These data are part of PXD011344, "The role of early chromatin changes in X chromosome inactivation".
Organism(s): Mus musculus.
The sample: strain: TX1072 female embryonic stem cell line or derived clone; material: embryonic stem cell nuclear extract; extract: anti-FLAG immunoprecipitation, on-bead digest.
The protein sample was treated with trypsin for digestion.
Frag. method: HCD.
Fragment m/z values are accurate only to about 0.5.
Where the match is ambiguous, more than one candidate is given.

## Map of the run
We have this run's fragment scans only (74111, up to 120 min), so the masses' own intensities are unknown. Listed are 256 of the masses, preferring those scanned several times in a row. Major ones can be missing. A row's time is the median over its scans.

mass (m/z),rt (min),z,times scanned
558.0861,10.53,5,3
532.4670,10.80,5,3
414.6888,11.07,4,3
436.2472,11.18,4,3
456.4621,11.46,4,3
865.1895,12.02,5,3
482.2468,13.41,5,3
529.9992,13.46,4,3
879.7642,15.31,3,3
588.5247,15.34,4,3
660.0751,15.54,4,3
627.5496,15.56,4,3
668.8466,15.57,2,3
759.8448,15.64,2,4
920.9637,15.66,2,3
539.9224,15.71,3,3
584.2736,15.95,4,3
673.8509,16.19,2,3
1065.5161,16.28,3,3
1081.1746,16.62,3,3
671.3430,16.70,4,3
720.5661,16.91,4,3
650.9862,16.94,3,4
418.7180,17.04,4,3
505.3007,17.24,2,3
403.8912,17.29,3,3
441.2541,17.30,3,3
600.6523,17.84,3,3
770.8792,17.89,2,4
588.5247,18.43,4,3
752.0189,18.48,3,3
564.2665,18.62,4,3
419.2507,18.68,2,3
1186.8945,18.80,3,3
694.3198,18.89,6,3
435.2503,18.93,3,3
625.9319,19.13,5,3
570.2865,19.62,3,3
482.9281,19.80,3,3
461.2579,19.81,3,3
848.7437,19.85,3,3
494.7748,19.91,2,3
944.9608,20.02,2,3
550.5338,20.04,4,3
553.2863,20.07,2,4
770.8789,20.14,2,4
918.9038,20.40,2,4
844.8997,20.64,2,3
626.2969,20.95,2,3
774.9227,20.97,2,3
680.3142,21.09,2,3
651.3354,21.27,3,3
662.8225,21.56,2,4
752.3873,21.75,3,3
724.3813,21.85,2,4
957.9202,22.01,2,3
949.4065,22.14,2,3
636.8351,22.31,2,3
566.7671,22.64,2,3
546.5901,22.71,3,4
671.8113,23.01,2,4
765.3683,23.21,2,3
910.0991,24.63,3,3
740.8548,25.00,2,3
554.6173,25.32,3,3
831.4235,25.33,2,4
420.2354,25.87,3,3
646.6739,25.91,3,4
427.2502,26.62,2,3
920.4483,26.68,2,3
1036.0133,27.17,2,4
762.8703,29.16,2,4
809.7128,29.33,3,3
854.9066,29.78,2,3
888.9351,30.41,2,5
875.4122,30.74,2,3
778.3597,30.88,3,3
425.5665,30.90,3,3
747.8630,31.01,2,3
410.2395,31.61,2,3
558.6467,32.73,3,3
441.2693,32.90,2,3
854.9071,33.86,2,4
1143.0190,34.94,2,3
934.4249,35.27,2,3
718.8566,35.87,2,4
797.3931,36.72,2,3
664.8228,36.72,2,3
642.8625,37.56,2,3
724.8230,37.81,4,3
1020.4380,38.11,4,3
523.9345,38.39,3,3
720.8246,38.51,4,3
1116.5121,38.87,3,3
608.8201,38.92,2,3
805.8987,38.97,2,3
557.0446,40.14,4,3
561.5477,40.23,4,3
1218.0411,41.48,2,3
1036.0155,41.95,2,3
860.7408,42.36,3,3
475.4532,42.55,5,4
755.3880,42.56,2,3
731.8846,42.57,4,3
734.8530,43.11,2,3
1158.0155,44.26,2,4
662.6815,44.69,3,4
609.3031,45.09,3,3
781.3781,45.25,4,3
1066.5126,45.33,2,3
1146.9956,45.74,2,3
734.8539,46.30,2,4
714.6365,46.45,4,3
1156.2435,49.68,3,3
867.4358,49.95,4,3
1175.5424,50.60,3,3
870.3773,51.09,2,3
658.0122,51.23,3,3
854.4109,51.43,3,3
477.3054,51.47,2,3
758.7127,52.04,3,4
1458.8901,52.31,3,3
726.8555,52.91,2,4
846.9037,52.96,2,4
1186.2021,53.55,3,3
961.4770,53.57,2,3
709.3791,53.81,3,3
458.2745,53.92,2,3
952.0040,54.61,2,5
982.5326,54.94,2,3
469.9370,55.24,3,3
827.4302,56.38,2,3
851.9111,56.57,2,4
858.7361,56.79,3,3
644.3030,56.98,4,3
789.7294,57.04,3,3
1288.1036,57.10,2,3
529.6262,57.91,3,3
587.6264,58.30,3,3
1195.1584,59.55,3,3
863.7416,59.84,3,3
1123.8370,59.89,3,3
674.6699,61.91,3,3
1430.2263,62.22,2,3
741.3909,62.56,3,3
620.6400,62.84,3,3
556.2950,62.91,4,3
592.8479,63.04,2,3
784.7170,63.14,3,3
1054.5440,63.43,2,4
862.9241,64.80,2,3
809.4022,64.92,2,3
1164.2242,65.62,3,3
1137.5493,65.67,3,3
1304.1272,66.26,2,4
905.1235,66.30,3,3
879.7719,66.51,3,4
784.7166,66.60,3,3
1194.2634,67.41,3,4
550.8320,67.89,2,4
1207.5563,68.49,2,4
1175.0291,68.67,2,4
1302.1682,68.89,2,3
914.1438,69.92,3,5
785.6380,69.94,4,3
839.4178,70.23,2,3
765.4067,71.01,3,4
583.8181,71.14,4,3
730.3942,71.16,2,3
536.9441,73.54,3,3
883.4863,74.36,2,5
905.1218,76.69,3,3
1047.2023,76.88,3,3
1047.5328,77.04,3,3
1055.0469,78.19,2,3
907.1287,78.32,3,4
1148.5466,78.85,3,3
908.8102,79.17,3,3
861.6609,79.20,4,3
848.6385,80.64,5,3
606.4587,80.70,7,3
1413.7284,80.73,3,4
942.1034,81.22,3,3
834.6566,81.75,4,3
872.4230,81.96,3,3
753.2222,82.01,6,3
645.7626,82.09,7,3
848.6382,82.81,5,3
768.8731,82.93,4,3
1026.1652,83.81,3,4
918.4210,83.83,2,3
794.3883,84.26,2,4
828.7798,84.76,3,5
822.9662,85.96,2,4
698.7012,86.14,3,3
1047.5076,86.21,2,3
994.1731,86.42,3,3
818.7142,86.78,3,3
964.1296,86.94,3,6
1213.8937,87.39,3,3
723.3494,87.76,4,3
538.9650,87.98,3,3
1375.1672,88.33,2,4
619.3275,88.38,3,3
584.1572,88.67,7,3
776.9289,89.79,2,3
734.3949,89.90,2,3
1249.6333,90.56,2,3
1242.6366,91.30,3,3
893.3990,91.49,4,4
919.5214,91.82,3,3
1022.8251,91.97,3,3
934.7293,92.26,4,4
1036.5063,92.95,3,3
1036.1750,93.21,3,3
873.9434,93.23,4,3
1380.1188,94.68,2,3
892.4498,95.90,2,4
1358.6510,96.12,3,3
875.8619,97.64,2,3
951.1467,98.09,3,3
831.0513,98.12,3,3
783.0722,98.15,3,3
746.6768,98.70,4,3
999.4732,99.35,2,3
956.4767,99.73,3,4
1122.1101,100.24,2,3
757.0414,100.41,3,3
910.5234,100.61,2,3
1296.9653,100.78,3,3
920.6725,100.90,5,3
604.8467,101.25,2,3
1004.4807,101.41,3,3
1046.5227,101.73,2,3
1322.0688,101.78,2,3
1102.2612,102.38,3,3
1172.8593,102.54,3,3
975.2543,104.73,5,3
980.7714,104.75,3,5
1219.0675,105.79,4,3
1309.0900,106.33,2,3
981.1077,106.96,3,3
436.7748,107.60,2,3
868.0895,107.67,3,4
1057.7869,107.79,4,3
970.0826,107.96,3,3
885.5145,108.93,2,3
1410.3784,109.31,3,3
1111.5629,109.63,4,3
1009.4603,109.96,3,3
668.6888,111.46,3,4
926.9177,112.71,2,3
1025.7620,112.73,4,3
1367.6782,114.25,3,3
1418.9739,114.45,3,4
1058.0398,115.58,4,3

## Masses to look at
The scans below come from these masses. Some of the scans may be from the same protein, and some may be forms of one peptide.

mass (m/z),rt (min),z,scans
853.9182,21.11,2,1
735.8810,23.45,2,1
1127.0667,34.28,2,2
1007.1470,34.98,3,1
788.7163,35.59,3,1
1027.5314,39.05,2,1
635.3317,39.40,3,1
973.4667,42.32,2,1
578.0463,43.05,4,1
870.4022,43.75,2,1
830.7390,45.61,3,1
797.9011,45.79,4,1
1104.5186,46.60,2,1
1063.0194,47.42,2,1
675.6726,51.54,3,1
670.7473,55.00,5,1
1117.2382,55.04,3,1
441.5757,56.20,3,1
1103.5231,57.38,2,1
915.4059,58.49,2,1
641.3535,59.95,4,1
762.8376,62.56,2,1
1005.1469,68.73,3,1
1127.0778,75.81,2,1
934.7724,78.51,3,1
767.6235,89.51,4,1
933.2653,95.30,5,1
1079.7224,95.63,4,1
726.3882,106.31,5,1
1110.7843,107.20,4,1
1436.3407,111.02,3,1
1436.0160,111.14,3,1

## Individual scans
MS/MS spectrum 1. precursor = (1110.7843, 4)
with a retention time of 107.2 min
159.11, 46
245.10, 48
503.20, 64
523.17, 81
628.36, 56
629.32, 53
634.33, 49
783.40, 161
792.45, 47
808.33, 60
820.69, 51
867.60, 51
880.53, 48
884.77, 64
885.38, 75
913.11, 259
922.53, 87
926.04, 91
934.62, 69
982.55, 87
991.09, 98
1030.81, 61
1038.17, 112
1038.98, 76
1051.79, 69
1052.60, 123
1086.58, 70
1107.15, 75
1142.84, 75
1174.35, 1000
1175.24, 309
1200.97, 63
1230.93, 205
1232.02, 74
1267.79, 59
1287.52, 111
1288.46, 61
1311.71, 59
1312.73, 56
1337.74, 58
Peptide: NMQEPIALHEMDTSNGVLLPFYDPDTSIIYLCGKGDSSIR
Chance of being right: 90%
From: Coronin-1C (Coro1c, Q9WUM4)
Peak annotations:
ion	m/z
b4	503.20
y6	634.33
y21(3+)	783.40
b8-NH3	880.53
y17(2+)	913.11
y9	922.53
b17(2+)	934.62
b18(2+)	991.09
y21(2+)	1174.35
y22(2+)	1230.93
y23(2+)	1287.52
y12	1311.71
y12+i	1312.73

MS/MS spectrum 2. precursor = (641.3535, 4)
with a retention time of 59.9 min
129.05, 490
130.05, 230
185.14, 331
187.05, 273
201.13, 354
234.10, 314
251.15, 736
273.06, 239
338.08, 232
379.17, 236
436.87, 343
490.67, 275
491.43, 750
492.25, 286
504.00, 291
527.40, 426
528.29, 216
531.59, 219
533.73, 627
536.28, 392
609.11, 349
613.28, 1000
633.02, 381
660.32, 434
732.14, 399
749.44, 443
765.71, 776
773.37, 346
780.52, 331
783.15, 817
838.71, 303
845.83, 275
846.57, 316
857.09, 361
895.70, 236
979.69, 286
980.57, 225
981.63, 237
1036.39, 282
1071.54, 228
Peptide: LHQLLDEDLRQTVEVLDKAQAK
Chance of being right: 99%
From: E3 ubiquitin-protein ligase TRIM8 (Trim8, Q99PJ2)
Peak annotations:
ion	m/z
y1-H2O	129.05
b2	251.15
y5(2+)	273.06
b3	379.17
y8(2+)	436.87
y14(3+)	533.73
y6	660.32
b12(2+)	732.14
y7	773.37
b14(2+)	845.83
b15(2+)	895.70
y17(2+)	979.69
y18(2+)	1036.39

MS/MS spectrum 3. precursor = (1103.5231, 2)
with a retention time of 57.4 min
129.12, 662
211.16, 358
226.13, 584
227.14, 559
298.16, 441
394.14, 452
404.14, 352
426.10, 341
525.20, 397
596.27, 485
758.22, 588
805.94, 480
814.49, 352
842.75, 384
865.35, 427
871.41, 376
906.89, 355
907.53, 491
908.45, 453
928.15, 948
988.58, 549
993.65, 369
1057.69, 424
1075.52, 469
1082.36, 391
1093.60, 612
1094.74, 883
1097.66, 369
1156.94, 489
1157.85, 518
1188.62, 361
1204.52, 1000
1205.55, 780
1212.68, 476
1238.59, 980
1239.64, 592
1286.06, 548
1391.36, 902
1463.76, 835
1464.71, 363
Peptide: TEYMAFPKPFESSSSLGAEK
Chance of being right: 99%
From: Pericentriolar material 1 protein (Pcm1, Q9R0L6)
Peak annotations:
ion	m/z
y1-H2O	129.12
b3	394.14
y4	404.14
b4	525.20
b5	596.27
y15(2+)	805.94
y9	865.35
y17(2+)	906.89
y18(2+)	988.58
precursor-H2O(2+)	1094.74
b10	1212.68
y12	1238.59
y12+i	1239.64
y14	1463.76
y14+i	1464.71

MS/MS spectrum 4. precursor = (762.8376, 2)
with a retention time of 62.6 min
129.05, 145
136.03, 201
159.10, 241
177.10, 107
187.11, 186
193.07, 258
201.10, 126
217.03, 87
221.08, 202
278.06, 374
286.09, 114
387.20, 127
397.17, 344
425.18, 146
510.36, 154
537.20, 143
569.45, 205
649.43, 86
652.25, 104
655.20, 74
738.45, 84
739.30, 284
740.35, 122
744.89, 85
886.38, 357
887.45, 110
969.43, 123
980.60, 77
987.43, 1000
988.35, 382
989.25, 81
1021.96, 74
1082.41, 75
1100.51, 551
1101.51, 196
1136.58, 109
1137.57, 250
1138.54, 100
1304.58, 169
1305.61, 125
Peptide: GYGFITFSDSECAK
Chance of being right: 99%
From: RNA-binding protein 39 (Rbm39, Q8VH51)
Peak annotations:
ion	m/z
y1-H2O	129.05
Imm-Y	136.03
a2	193.07
y2-NH3	201.10
b2	221.08
b3	278.06
a4	397.17
b4	425.18
a5	510.36
y5	537.20
y6	652.25
y7	739.30
y7+i	740.35
y8	886.38
y8+i	887.45
y9-H2O	969.43
y9	987.43
y10-H2O	1082.41
y10	1100.51
y10+i	1101.51
y12	1304.58
y12+i	1305.61

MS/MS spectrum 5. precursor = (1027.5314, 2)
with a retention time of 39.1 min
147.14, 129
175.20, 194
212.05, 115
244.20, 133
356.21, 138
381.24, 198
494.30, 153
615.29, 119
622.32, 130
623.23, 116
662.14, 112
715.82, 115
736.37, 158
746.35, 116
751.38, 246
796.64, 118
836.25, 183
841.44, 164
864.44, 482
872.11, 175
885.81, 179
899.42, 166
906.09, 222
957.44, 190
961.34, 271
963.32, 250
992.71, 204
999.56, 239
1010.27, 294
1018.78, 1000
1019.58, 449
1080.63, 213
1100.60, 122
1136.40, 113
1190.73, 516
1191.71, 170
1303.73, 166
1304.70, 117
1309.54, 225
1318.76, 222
Peptide: NPSVSEHLPDEKVQLFSK
Chance of being right: 90%
From: Pericentriolar material 1 protein (Pcm1, Q9R0L6)
Peak annotations:
ion	m/z
y1	147.14
b2	212.05
y3 or b4-NH3	381.24
y4	494.30
y5	622.32
b7	751.38
b8	864.44
precursor-H2O(2+)	1018.78
y10	1190.73
y10+i	1191.71
y11	1303.73
y11+i	1304.70

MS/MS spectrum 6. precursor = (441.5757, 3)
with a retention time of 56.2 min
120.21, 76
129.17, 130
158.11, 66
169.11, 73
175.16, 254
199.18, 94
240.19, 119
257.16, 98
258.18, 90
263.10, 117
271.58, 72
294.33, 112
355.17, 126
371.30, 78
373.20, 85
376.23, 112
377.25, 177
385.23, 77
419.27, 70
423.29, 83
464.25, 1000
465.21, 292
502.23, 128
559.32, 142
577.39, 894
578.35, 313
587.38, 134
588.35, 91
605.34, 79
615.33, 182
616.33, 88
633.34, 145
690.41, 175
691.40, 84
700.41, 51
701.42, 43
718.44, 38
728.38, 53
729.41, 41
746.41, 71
Peptide: EKDFIILSCVR
Chance of being right: 99%
From: Regulator of nonsense transcripts 1 (Upf1, Q9EPU0)
Peak annotations:
ion	m/z
Imm-F	120.21
y1-NH3	158.11
y1	175.16
b2-H2O	240.19
y2-NH3	257.16
b3-H2O	355.17
b3	373.20
y3	377.25
y4	464.25
y4+i	465.21
b4-H2O	502.23
y5-H2O	559.32
y5	577.39
y5+i	578.35
b5-H2O	615.33
b5-H2O+i	616.33
b5	633.34
y6	690.41
y6+i	691.40
b6-H2O	728.38
b6	746.41

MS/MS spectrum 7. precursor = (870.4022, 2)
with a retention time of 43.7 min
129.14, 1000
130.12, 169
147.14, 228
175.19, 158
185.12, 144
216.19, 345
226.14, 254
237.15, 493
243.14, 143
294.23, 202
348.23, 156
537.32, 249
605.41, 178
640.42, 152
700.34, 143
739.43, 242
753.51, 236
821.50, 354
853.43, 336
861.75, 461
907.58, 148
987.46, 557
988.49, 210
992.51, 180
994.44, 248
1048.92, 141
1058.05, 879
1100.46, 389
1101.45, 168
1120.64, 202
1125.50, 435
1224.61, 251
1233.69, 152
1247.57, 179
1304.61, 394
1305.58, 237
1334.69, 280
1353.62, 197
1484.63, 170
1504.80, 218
Relative to scan 4, this peptide measures about 215.13 Da heavier. Recurring here: scan 4's y5, y7, y9, y10 and y12. Shifted by that mass: scan 4's b4 to 640.42 (b6 here).
Peptide: SKGYGFITFSDSECAK
Chance of being right: 99%
From: RNA-binding protein 39 (Rbm39, Q8VH51)
Peak annotations:
ion	m/z
y1-H2O	129.14
y1	147.14
b2	216.19
y5	537.32
b6	640.42
y7	739.43
b7	753.51
precursor-H2O(2+)	861.75
y9	987.46
y9+i	988.49
y10	1100.46
y10+i	1101.45
y11	1247.57
y12	1304.61
y12+i	1305.58
b14-H2O	1504.80

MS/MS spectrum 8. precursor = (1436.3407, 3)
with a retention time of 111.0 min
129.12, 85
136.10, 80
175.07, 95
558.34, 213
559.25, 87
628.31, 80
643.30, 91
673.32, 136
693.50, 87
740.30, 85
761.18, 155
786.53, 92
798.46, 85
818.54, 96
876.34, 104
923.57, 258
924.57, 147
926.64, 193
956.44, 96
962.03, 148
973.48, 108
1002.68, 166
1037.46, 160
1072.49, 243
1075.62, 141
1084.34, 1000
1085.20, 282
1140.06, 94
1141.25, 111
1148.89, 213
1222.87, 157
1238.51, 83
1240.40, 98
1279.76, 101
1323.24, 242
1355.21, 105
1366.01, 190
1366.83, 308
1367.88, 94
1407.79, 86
Peptide: VSEQNDADNVSVMSVSSN(deam)FEPFATDDLGNTVIHLDQALAR
Chance of being right: 55%
Runners-up: other - 45%
From: Pericentriolar material 1 protein (Pcm1, Q9R0L6), if the peptide is right
Peak annotations:
ion	m/z
y1	175.07
y5 or b5	558.34
b6 or y6	673.32
y14(2+)	761.18
y7	786.53
y15(2+)	818.54
y8	923.57
y8+i	924.57
y17(2+)	926.64
b9-NH3	956.44
y18(2+)	962.03
b9	973.48
b10	1072.49
y20(2+)	1084.34
y21(2+)	1148.89
y23(2+)	1279.76
y24(2+)	1323.24
y25(2+)	1366.83
y13	1407.79

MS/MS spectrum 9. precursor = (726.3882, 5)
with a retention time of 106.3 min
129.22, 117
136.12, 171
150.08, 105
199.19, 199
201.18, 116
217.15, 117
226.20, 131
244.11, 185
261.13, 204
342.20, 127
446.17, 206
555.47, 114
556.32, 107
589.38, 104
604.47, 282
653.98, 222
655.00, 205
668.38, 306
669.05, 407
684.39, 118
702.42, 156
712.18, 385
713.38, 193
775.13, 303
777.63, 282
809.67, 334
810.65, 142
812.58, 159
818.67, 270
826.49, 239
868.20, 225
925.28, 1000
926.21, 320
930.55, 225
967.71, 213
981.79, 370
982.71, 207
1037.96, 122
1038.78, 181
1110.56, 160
Peptide: YRRNELFLDVLESVNLLMSPQGQVLSAHVSGR
Chance of being right: 90%
From: AP-2 complex subunit mu (Ap2m1, P84091)
Peak annotations:
ion	m/z
Imm-Y	136.12
y5	555.47
b9(2+)	604.47
b10(2+)	653.98
y13(2+)	668.38
b5-NH3	702.42
y14(2+)	712.18
b12(2+) or y22(3+)	775.13
y15(2+)	777.63
b13(2+)	818.67
y8	826.49
b14(2+)	868.20
b15(2+) or y9	925.28
b16(2+)	981.79
b17(2+)	1037.96
y11	1110.56

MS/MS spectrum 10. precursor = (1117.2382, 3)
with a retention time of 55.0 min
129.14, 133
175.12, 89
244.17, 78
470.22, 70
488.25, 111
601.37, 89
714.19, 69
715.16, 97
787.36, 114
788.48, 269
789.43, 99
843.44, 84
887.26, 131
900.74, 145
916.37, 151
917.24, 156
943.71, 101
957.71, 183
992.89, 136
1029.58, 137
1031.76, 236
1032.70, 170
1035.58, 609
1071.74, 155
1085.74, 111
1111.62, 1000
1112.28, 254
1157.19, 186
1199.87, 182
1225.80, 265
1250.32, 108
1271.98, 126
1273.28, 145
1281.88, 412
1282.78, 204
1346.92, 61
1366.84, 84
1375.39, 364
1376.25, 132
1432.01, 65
Peptide: MDKLLGELHNLRDQHLNNSSFVPSTSLQR
Chance of being right: 90%
From: Pericentriolar material 1 protein (Pcm1, Q9R0L6)
Peak annotations:
ion	m/z
y1	175.12
b4-H2O	470.22
b4	488.25
b5	601.37
b7	787.36
y7	788.48
y7+i	789.43
y8 or b23(3+)	887.26
b15(2+) or b8	900.74
b24(3+)	916.37
y24(3+)	917.24
b16(2+)	957.71
y26(3+)	992.89
y27(3+)	1035.58
b18(2+)	1071.74
precursor-H2O(3+)	1111.62
y20(2+)	1157.19
y21(2+)	1225.80
b22(2+)	1281.88
y23(2+)	1346.92
y24(2+)	1375.39
y25(2+)	1432.01

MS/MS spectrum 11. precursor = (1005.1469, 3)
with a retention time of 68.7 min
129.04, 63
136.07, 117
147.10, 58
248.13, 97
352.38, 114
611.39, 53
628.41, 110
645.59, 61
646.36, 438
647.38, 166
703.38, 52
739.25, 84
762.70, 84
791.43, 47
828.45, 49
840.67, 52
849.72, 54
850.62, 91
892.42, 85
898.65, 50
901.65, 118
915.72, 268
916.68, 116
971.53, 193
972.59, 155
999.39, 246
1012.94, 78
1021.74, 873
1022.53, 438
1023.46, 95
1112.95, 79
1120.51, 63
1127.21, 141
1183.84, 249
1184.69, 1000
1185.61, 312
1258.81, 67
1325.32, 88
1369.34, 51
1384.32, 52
Peptide: RRQFDEESLESFSSMPDPIDPTTVTK at M+1
Chance of being right: 35%
Runners-up: other - 65%
From: Pericentriolar material 1 protein (Pcm1, Q9R0L6), if the peptide is right
Peak annotations:
ion	m/z
y1	147.10
y2	248.13
b5(2+)	352.38
y6-H2O	628.41
y6	646.36
y6+i	647.38
b5	703.38
b12(2+)	762.70
b15(2+)	915.72
y9	971.53
b17(2+)	1021.74
y11 or b20(2+)	1183.84

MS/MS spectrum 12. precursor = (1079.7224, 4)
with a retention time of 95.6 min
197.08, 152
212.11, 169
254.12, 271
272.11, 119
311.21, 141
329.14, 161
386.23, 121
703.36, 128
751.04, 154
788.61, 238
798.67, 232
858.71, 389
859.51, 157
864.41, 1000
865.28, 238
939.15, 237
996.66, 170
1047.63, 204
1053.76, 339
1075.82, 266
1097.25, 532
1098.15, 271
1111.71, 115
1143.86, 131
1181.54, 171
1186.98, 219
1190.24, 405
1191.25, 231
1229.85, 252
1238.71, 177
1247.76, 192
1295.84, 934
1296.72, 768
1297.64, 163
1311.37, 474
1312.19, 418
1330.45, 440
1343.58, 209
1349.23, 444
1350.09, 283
Peptide: (ac)-ATGGGPFEEVMHDQDLPNWSNDSVDDRLNNMEWGGQQK
Chance of being right: 90%
From: Pericentriolar material 1 protein (Pcm1, Q9R0L6)
Peak annotations:
ion	m/z
b2-H2O	197.08
b3-H2O	254.12
b3	272.11
b4-H2O	311.21
b4	329.14
b5 or y3-NH3	386.23
y6	703.36
y13(2+)	788.61
y16(2+)	939.15
y17(2+)	996.66
y18(2+) or b19-H2O(2+)	1053.76
y19(2+)	1097.25
y29(3+)	1143.86
y20(2+)	1190.24
y31(3+)	1229.85
y22(2+)	1295.84
y33(3+)	1311.37
y35(3+)	1349.23

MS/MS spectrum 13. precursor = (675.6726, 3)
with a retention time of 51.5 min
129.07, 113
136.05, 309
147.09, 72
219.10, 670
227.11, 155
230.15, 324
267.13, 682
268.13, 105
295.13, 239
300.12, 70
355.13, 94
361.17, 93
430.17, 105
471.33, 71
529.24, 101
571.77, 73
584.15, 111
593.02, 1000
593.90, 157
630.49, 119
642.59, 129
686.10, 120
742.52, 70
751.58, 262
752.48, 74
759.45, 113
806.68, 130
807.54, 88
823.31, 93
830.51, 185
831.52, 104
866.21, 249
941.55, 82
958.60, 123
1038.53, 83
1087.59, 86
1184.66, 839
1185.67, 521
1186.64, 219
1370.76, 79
Peptide: YMTQMSVPEQAELEKLK
Chance of being right: 99%
From: Pericentriolar material 1 protein (Pcm1, Q9R0L6)
Peak annotations:
ion	m/z
y1-H2O	129.07
Imm-Y	136.05
y1	147.09
a2	267.13
b2	295.13
y15-H2O(3+)	571.77
y10(2+)	593.02
y5	630.49
y11(2+)	642.59
y12(2+)	686.10
y13(2+)	751.58
y6	759.45
y14-H2O(2+)	806.68
b7-H2O	823.31
y7	830.51
y7+i	831.52
y15(2+)	866.21
y8-NH3	941.55
y8	958.60
y9	1087.59
y10	1184.66
y10+i	1185.67
y12	1370.76

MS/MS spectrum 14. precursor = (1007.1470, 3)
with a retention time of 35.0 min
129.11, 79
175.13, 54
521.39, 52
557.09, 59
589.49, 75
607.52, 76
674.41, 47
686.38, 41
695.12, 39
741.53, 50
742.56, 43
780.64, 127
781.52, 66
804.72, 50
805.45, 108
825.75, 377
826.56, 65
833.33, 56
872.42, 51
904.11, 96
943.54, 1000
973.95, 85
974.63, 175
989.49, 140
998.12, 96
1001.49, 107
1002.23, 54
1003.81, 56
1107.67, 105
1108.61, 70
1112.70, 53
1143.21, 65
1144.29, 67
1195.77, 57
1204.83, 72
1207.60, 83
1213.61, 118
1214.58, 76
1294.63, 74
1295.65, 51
Peptide: RHSSTGDSVGGATPATGSVSGESEPEATFLK
Chance of being right: 60%
Runners-up: other - 40%
From: Capping protein-inhibiting regulator of actin dynamics (Cracd, Q5PR69), if the peptide is right
Peak annotations:
ion	m/z
b11(2+)	521.39
b13(2+)	607.52
y7	805.45
y18(2+)	904.11
precursor-H2O(3+)	1001.49
b24(2+)	1107.67
b12	1112.70
y11	1207.60
b13	1213.61
b13+i	1214.58
y12	1294.63
y12+i	1295.65

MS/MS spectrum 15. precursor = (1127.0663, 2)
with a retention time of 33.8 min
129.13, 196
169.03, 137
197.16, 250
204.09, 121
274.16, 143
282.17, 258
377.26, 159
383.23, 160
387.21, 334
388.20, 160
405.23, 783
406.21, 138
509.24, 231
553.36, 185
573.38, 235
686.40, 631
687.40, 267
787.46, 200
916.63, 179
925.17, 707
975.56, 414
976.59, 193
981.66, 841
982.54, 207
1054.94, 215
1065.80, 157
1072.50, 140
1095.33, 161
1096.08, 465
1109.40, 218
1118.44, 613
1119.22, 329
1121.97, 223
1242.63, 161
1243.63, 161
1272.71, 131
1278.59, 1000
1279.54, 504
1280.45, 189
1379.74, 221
Peptide: KYLPAITSTPTVNENDSSTSK
Chance of being right: 99%
From: Pericentriolar material 1 protein (Pcm1, Q9R0L6)
Peak annotations:
ion	m/z
y1-H2O	129.13
b2-H2O	274.16
a3	377.26
b3-H2O	387.21
b3	405.23
b3+i	406.21
y5	509.24
b5	573.38
b6	686.40
b6+i	687.40
b7	787.46
y18(2+)	925.17
b9	975.56
b9+i	976.59
y19(2+)	981.66
b10	1072.50
precursor-H2O(2+)	1118.44
b12	1272.71
y12	1278.59
y12+i	1279.54
y13	1379.74

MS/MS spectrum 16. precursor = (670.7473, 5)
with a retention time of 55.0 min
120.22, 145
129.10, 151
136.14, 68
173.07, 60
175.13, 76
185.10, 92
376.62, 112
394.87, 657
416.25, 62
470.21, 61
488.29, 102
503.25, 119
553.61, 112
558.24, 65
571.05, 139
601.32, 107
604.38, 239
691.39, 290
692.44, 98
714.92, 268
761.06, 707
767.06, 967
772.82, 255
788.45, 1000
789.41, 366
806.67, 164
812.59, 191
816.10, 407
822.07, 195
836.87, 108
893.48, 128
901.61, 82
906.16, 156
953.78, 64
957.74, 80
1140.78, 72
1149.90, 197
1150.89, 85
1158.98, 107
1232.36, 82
Same neutral mass as scan 10, at another charge and at about the same time. The peaks in common include that scan's b4, b5, b16(2+), y1 and y7.
Peptide: MDKLLGELHNLRDQHLNNSSFVPSTSLQR
Chance of being right: 90%
From: Pericentriolar material 1 protein (Pcm1, Q9R0L6)
Peak annotations:
ion	m/z
Imm-F	120.22
y1	175.13
y7(2+)	394.87
y3	416.25
b4-H2O	470.21
b4	488.29
y4	503.25
b5	601.32
y5	604.38
y6	691.39
y6+i	692.44
b18(3+)	714.92
b20(3+)	772.82
y7	788.45
y7+i	789.41
b21(3+)	822.07
b16(2+)	957.74
b20(2+)	1158.98
b21(2+)	1232.36

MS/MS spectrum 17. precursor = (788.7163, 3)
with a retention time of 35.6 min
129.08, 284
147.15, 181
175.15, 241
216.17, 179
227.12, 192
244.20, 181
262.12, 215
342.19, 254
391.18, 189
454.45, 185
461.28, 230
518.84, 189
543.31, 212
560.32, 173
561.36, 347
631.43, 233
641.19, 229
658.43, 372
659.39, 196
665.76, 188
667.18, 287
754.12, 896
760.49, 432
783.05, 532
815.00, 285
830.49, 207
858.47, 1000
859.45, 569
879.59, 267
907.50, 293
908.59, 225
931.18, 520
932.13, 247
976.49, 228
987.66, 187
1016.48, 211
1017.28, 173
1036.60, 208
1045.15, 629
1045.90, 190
Peptide: RSSLVDEAPEDEEFEQKISR
Chance of being right: 99%
From: Pericentriolar material 1 protein (Pcm1, Q9R0L6)
Peak annotations:
ion	m/z
a1	129.08
y1	175.15
a2	216.17
b2-NH3	227.12
b2	244.20
y2	262.12
y7(2+)	454.45
y8(2+)	518.84
b5	543.31
y5	631.43
y10(2+) or y16(3+)	641.19
b6	658.43
b6+i	659.39
y12(2+)	754.12
y6	760.49
precursor-H2O(3+)	783.05
a8	830.49
b8	858.47
b8+i	859.45
y7	907.50
b16(2+)	931.18
y8	1036.60

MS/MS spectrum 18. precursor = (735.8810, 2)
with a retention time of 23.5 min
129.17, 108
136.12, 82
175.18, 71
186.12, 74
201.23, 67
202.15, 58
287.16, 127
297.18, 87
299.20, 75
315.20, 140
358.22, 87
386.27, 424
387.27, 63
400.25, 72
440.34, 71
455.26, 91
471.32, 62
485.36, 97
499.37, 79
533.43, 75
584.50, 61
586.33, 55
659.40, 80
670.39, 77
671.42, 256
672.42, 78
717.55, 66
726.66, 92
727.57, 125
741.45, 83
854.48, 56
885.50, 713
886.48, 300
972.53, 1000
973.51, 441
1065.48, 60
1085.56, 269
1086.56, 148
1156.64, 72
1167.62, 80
Peptide: VTNAISPESSPGVGR
Chance of being right: 99%
From: Pericentriolar material 1 protein (Pcm1, Q9R0L6)
Peak annotations:
ion	m/z
y1	175.18
b2	201.23
a3	287.16
b3-H2O	297.18
b3	315.20
a4	358.22
b4	386.27
b4+i	387.27
a5	471.32
y5	485.36
b5	499.37
b6	586.33
y7	659.40
precursor-H2O(2+)	726.66
y9	885.50
y9+i	886.48
y10	972.53
y10+i	973.51
b11-H2O	1065.48
y11	1085.56
y11+i	1086.56
y12	1156.64

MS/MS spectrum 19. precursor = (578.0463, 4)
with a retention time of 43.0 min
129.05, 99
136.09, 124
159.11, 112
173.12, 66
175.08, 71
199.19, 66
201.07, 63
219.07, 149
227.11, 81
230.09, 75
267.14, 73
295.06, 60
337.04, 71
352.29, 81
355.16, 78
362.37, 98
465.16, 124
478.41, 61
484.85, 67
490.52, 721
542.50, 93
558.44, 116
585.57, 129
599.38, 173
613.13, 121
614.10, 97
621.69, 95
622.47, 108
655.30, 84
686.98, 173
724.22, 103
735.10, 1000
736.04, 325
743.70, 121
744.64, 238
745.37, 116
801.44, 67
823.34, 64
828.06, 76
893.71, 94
Relative to scan 13, the neutral mass is about 284.16 Da heavier. Recurring here: scan 13's b2. Shifted by that mass, divided by the ion's charge: that scan's y10(2+) to 735.10 (y12(2+) here), y12(2+) to 828.06 (y14(2+) here), y13(2+) to 893.71 (y15(2+) here).
Peptide: YMTQMSVPEQAELEKLKQR
Chance of being right: 90%
From: Pericentriolar material 1 protein (Pcm1, Q9R0L6)
Peak annotations:
ion	m/z
Imm-Y	136.09
y1	175.08
a2	267.14
b2	295.06
y5(2+)	337.04
y12(3+)	490.52
y10(2+)	621.69
b5	655.30
b6-H2O	724.22
y12(2+)	735.10
y6	801.44
b7-H2O	823.34
y14(2+)	828.06
y15(2+)	893.71

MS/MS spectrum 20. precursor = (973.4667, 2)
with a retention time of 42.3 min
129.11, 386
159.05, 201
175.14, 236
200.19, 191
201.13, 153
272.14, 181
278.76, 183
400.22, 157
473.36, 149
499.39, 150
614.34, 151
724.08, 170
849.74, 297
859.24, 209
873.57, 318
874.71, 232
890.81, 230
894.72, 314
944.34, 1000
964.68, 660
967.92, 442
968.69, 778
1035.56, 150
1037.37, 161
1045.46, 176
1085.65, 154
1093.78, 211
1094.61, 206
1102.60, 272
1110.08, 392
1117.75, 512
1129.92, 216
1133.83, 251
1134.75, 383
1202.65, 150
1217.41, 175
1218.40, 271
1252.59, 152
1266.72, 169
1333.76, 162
Peptide: EAAQVDMVNDGVEDLRGK
Chance of being right: 90%
From: Glutathione S-transferase P 2 (Gstp2, P46425)
Peak annotations:
ion	m/z
y1-H2O	129.11
b3	272.14
b4	400.22
y4	473.36
b5	499.39
b6	614.34
y8	873.57
precursor-H2O(2+)	964.68
a10	1045.46
y10-NH3	1085.65
y10	1102.60

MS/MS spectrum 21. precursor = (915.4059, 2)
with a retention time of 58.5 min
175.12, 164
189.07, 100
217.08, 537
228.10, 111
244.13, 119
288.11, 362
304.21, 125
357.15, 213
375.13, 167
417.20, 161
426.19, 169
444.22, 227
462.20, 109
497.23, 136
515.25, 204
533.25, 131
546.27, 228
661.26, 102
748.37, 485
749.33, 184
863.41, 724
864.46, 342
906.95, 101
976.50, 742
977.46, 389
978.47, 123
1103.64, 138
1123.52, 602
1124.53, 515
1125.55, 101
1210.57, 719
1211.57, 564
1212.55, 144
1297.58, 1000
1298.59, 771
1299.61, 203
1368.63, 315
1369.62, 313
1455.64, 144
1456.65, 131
Peptide: TDASSASSFLDSDELER
Chance of being right: 99%
From: RNA-binding protein 39 (Rbm39, Q8VH51)
Peak annotations:
ion	m/z
y1	175.12
a2	189.07
b2	217.08
b3	288.11
y2	304.21
b4-H2O	357.15
b4	375.13
y3	417.20
b5-H2O	444.22
b5	462.20
b6-H2O	515.25
b6	533.25
y4	546.27
y5	661.26
y6	748.37
y6+i	749.33
y7	863.41
y7+i	864.46
y8	976.50
y8+i	977.46
y9	1123.52
y9+i	1124.53
y10	1210.57
y10+i	1211.57
y11	1297.58
y11+i	1298.59
y12	1368.63
y12+i	1369.62
y13	1455.64
y13+i	1456.65

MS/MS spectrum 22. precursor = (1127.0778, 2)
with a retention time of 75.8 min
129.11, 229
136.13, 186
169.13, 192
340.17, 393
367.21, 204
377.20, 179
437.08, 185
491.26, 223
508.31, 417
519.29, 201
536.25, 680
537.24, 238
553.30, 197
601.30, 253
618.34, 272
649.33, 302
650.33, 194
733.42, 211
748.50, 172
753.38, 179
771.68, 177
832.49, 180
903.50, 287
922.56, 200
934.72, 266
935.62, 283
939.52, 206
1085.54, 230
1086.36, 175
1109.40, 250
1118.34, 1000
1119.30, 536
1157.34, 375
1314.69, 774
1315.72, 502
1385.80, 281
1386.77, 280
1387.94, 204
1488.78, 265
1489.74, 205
Peptide: QGNGPVLVCAPSNIAVDQLTEK
Chance of being right: 90%
From: Regulator of nonsense transcripts 1 (Upf1, Q9EPU0)
Peak annotations:
ion	m/z
y1-H2O	129.11
b2-NH3	169.13
b4-NH3	340.17
y3	377.20
b5-NH3	437.08
b6-NH3	536.25
b6-NH3+i	537.24
b6	553.30
y5-NH3	601.30
y5	618.34
b7-NH3	649.33
y6	733.42
b8-NH3	748.50
y7	832.49
y8	903.50
b10-NH3	922.56
b10	939.52
precursor-H2O(2+)	1118.34
y12	1314.69
y12+i	1315.72
y13	1385.80
y13+i	1386.77
y14	1488.78
y14+i	1489.74

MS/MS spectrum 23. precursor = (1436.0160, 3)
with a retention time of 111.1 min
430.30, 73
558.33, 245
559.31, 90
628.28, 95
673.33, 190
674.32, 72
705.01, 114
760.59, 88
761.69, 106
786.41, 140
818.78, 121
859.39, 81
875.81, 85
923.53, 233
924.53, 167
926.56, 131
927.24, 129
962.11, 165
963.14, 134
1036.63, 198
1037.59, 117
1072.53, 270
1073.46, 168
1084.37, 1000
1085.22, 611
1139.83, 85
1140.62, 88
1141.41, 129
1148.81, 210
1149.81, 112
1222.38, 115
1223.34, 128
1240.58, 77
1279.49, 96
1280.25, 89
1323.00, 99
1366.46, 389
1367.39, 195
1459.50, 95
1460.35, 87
Peptide: VSEQNDADNVSVMSVSSNFEPFATDDLGNTVIHLDQALAR
Chance of being right: 99%
From: Pericentriolar material 1 protein (Pcm1, Q9R0L6)
Peak annotations:
ion	m/z
y4	430.30
y5 or b5	558.33
b6 or y6	673.33
y7	786.41
b8	859.39
y8	923.53
y8+i	924.53
y17(2+)	926.56
y18(2+)	962.11
y9	1036.63
y9+i	1037.59
b10	1072.53
b10+i	1073.46
y20(2+)	1084.37
y21-H2O(2+)	1139.83
b11-H2O	1141.41
y21(2+)	1148.81
y22(2+)	1222.38
b12-H2O	1240.58
y23(2+)	1279.49
y24(2+)	1323.00
y25(2+)	1366.46
y27(2+)	1459.50

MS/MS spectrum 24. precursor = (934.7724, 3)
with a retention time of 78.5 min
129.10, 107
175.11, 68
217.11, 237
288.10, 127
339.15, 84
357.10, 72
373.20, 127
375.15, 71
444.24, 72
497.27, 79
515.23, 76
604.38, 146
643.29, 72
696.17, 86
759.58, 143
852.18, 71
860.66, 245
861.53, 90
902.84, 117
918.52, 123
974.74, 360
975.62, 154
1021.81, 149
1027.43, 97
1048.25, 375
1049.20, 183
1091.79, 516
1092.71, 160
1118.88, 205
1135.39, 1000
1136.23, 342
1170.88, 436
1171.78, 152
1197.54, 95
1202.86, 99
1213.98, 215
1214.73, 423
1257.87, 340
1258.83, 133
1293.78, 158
Peptide: TDASSASSFLDSDELERTGIDLGTTGR at M+1
Chance of being right: 55%
Runners-up: other - 45%
From: RNA-binding protein 39 (Rbm39, Q8VH51), if the peptide is right
Peak annotations:
ion	m/z
y1	175.11
b2	217.11
b3	288.10
b4-H2O	357.10
b4	375.15
b5-H2O	444.24
b6-H2O	515.23
y6	604.38
y14(2+)	759.58
y16(2+)	860.66
y18(2+)	974.74
y19(2+)	1048.25
y20(2+)	1091.79
y21(2+)	1135.39
y22(2+)	1170.88
y23(2+)	1213.98
y24(2+)	1257.87

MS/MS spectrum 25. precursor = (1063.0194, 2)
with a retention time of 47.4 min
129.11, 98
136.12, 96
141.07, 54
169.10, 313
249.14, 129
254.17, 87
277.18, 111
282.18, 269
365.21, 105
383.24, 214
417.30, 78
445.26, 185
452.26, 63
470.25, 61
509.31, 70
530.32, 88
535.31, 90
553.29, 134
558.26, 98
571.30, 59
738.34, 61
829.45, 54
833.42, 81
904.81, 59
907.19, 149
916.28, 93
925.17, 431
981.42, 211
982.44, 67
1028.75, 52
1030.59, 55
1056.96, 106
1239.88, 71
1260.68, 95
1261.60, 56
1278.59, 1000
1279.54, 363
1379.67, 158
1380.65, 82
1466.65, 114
Relative to scan 15, this peptide measures about 128.09 Da lighter. Recurring here: that scan's y5, y12, y13 and y18(2+). Shifted by that mass: scan 15's b3 to 277.18 (b2 here), b5 to 445.26 (b4 here), b6 to 558.26 (b5 here).
Peptide: YLPAITSTPTVNENDSSTSK
Chance of being right: 90%
From: Pericentriolar material 1 protein (Pcm1, Q9R0L6)
Peak annotations:
ion	m/z
y1-H2O	129.11
a2	249.14
b2	277.18
a4	417.30
b4	445.26
y5	509.31
a5	530.32
b5	558.26
y7	738.34
b8-H2O	829.45
y18(2+)	925.17
y9	981.42
y9+i	982.44
y12	1278.59
y12+i	1279.54
y13	1379.67
y13+i	1380.65
y14	1466.65

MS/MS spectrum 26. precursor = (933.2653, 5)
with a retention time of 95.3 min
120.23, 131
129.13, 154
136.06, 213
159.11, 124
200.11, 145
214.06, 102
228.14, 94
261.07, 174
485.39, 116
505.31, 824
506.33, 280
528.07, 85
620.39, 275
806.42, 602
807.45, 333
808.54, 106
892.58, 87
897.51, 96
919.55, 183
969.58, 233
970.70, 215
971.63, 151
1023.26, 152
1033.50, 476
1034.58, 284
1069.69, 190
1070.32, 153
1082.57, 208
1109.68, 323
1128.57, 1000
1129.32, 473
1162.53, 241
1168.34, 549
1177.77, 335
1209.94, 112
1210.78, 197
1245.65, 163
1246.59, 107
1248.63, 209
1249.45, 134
Peptide: unassigned

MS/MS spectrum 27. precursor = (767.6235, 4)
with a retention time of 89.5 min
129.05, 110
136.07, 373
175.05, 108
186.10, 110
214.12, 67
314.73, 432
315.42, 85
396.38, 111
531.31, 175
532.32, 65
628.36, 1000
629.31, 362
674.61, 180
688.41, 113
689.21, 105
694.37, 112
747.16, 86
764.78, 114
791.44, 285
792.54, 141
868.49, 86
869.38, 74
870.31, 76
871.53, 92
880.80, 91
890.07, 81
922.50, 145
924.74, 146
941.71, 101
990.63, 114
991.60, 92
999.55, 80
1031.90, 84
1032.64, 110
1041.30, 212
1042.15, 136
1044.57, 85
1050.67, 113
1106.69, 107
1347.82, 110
Peptide: no reliable match

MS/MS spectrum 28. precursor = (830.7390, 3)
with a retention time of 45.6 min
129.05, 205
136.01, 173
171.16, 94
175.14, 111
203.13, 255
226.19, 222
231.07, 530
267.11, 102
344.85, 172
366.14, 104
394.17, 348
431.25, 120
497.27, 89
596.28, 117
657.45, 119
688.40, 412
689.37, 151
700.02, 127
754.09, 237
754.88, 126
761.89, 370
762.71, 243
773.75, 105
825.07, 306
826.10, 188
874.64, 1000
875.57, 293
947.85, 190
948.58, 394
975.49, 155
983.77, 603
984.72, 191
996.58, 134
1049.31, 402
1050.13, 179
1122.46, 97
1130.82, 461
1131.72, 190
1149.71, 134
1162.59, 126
Against scan 3, the neutral mass is about 284.16 Da heavier. Shared peaks include scan 3's b3 and b5. Shifted by that mass, divided by the ion's charge: that scan's y4 to 688.40 (y6 here), y15(2+) to 947.85 (y17(2+) here), y17(2+) to 1049.31 (y19(2+) here), y18(2+) to 1130.82 (y20(2+) here).
Peptide: TEYMAFPKPFESSSSLGAEKQR
Chance of being right: 99%
From: Pericentriolar material 1 protein (Pcm1, Q9R0L6)
Peak annotations:
ion	m/z
Imm-Y	136.01
y1	175.14
a2	203.13
b2	231.07
y6(2+)	344.85
a3	366.14
b3	394.17
y3	431.25
a4	497.27
b5	596.28
y6	688.40
y6+i	689.37
y19(3+)	700.02
y14(2+)	761.89
precursor-H2O(3+)	825.07
y16(2+)	874.64
y17(2+)	947.85
y9	975.49
y18(2+)	983.77
y19(2+)	1049.31
y20(2+)	1130.82
y11 or b21-H2O(2+)	1149.71

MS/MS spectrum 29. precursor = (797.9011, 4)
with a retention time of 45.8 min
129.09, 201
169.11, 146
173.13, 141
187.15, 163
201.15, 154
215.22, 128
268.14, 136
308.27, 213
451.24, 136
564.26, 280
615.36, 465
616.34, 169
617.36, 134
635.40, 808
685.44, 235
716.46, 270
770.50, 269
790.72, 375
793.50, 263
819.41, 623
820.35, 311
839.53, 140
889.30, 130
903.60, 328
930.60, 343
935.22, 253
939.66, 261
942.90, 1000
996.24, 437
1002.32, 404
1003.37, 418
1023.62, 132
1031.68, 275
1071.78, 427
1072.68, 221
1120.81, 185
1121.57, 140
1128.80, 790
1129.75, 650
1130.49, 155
Peptide: RQGLAETSSPVAISLRSDGSENLCTPQQSR at M+1
Chance of being right: 90%
From: Pericentriolar material 1 protein (Pcm1, Q9R0L6)
Peak annotations:
ion	m/z
a1	129.09
b2-NH3	268.14
y5(2+)	308.27
b11(2+)	564.26
y5	615.36
y5+i	616.34
y6	716.46
b23(3+)	790.72
precursor-H2O(4+)	793.50
y7	819.41
y7+i	820.35
y15(2+)	839.53
b9	930.60
b18(2+)	935.22
y17(2+)	939.66
y18(2+)	996.24
y19(2+)	1031.68
b21(2+)	1071.78
y21-H2O(2+)	1120.81
b22(2+)	1128.80

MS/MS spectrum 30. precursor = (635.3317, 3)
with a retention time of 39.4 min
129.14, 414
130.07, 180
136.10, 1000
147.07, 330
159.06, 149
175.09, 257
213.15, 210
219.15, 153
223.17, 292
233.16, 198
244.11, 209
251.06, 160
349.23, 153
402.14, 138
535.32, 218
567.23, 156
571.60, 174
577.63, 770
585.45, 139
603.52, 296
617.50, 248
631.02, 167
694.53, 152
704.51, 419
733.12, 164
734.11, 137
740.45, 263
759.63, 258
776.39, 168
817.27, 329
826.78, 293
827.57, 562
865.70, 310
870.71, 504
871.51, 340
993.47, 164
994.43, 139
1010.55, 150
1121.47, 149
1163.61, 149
Peptide: ACPDLQLSATSISSGPTKK
Chance of being right: 90%
From: Pericentriolar material 1 protein (Pcm1, Q9R0L6)
Peak annotations:
ion	m/z
y1-H2O	129.14
y1 or a2	147.07
b2	175.09
a3	244.11
b11-H2O(2+)	535.32
y17(3+)	577.63
y6	617.50
y7	704.51
y15(2+)	759.63
y16(2+) or y8	817.27
y17(2+)	865.70
b18-H2O(2+)	870.71
y12	1163.61

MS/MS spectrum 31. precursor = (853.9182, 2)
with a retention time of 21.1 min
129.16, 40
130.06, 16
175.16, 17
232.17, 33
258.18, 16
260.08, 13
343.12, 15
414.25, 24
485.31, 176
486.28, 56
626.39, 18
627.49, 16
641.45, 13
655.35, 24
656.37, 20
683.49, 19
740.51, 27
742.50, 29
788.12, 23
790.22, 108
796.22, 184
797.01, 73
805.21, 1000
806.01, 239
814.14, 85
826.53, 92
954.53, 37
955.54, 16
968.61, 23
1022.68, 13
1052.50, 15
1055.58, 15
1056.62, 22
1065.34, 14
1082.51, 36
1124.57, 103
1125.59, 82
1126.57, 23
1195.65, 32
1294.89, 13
Peptide: RVTNAISPESS(ph)PGVGR
Chance of being right: 95%
From: Pericentriolar material 1 protein (Pcm1, Q9R0L6)
Peak annotations:
ion	m/z
a1	129.16
y1	175.16
y2	232.17
y5	485.31
y5+i	486.28
y7-H3PO4	641.45
b6	655.35
b7	742.50
precursor-H3PO4(2+)	805.21
y10-H3PO4	954.53
y10-H3PO4+i	955.54
b9	968.61
b10	1055.58
b11-H3PO4	1124.57
b11-H3PO4+i	1125.59

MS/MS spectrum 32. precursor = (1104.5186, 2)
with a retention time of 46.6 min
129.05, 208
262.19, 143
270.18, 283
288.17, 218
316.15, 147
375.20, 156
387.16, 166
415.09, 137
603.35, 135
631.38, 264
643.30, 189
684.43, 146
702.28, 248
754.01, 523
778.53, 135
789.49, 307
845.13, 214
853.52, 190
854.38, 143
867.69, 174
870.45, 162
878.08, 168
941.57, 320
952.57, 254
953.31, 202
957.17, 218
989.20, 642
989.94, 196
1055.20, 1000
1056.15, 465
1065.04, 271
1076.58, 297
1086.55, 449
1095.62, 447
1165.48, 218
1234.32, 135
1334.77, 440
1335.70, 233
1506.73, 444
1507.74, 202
Against scan 17, this peptide measures about 156.10 Da lighter. Shared peaks include scan 17's y2 and y12(2+). Shifted by that mass: that scan's b5 to 387.16 (b4 here), b8 to 702.28 (b7 here).
Peptide: SSLVDEAPEDEEFEQKISR
Chance of being right: 90%
From: Pericentriolar material 1 protein (Pcm1, Q9R0L6)
Peak annotations:
ion	m/z
y2	262.19
b3-H2O	270.18
b3	288.17
y3	375.20
b4	387.16
a6	603.35
y5 or b6	631.38
b7-H2O	684.43
b7	702.28
y12(2+)	754.01
y13(2+)	789.49
y14-H2O(2+)	845.13
precursor-H2O(2+)	1095.62
y9	1165.48
y12	1506.73
y12+i	1507.74

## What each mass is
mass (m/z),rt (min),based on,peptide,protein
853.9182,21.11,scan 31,RVTNAISPESS(ph)PGVGR,Pcm1
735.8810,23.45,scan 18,VTNAISPESSPGVGR,Pcm1
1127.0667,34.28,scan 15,KYLPAITSTPTVNENDSSTSK,Pcm1
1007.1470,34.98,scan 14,RHSSTGDSVGGATPATGSVSGESEPEATFLK (uncertain),"Cracd, if the peptide is right"
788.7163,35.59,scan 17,RSSLVDEAPEDEEFEQKISR,Pcm1
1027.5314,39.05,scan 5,NPSVSEHLPDEKVQLFSK,Pcm1
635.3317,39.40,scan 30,ACPDLQLSATSISSGPTKK,Pcm1
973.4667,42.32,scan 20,EAAQVDMVNDGVEDLRGK,Gstp2
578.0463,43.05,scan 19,YMTQMSVPEQAELEKLKQR,Pcm1
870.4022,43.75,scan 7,SKGYGFITFSDSECAK,Rbm39
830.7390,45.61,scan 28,TEYMAFPKPFESSSSLGAEKQR,Pcm1
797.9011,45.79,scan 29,RQGLAETSSPVAISLRSDGSENLCTPQQSR at M+1,Pcm1
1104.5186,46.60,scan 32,SSLVDEAPEDEEFEQKISR,Pcm1
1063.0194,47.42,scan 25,YLPAITSTPTVNENDSSTSK,Pcm1
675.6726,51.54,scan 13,YMTQMSVPEQAELEKLK,Pcm1
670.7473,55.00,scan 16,MDKLLGELHNLRDQHLNNSSFVPSTSLQR,Pcm1
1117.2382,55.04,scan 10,MDKLLGELHNLRDQHLNNSSFVPSTSLQR,Pcm1
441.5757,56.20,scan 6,EKDFIILSCVR,Upf1
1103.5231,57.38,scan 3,TEYMAFPKPFESSSSLGAEK,Pcm1
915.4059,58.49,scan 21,TDASSASSFLDSDELER,Rbm39
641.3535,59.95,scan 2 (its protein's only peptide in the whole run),LHQLLDEDLRQTVEVLDKAQAK,Trim8 (rests on one peptide)
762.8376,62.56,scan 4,GYGFITFSDSECAK,Rbm39
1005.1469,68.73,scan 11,RRQFDEESLESFSSMPDPIDPTTVTK at M+1 (only a guess),"Pcm1, if the peptide is right"
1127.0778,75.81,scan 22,QGNGPVLVCAPSNIAVDQLTEK,Upf1
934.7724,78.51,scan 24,TDASSASSFLDSDELERTGIDLGTTGR at M+1 (uncertain),"Rbm39, if the peptide is right"
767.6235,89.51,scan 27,unknown,-
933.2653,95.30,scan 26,unknown,-
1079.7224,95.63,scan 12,(ac)-ATGGGPFEEVMHDQDLPNWSNDSVDDRLNNMEWGGQQK,Pcm1
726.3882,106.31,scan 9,YRRNELFLDVLESVNLLMSPQGQVLSAHVSGR,Ap2m1
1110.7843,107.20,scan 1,NMQEPIALHEMDTSNGVLLPFYDPDTSIIYLCGKGDSSIR,Coro1c
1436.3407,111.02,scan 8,VSEQNDADNVSVMSVSSN(deam)FEPFATDDLGNTVIHLDQALAR (uncertain),"Pcm1, if the peptide is right"
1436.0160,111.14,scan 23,VSEQNDADNVSVMSVSSNFEPFATDDLGNTVIHLDQALAR,Pcm1

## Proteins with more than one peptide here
- Scans 3, 5, 10, 12, 13, 15, 16, 17, 18, 19, 23, 25, 28, 29, 30, 31 and 32: 16 peptides of Pericentriolar material 1 protein (Pcm1, Q9R0L6). These scans cover residues 2-39, 59-74, 88-106, 382-399, 410-438, 643-662, 767-805, 851-880, 1171-1192 and 1482-1521 of its 2025 residues. Scans 8 and 11 may belong here too.
- Scans 4, 7 and 21: 3 peptides of RNA-binding protein 39 (Rbm39, Q8VH51). These scans cover residues 290-305 and 330-346 of its 530 residues. Scan 24 may belong here too.
- Scans 6 and 22: 2 peptides of Regulator of nonsense transcripts 1 (Upf1, Q9EPU0). These scans cover residues 518-539 and 839-849 of its 1124 residues.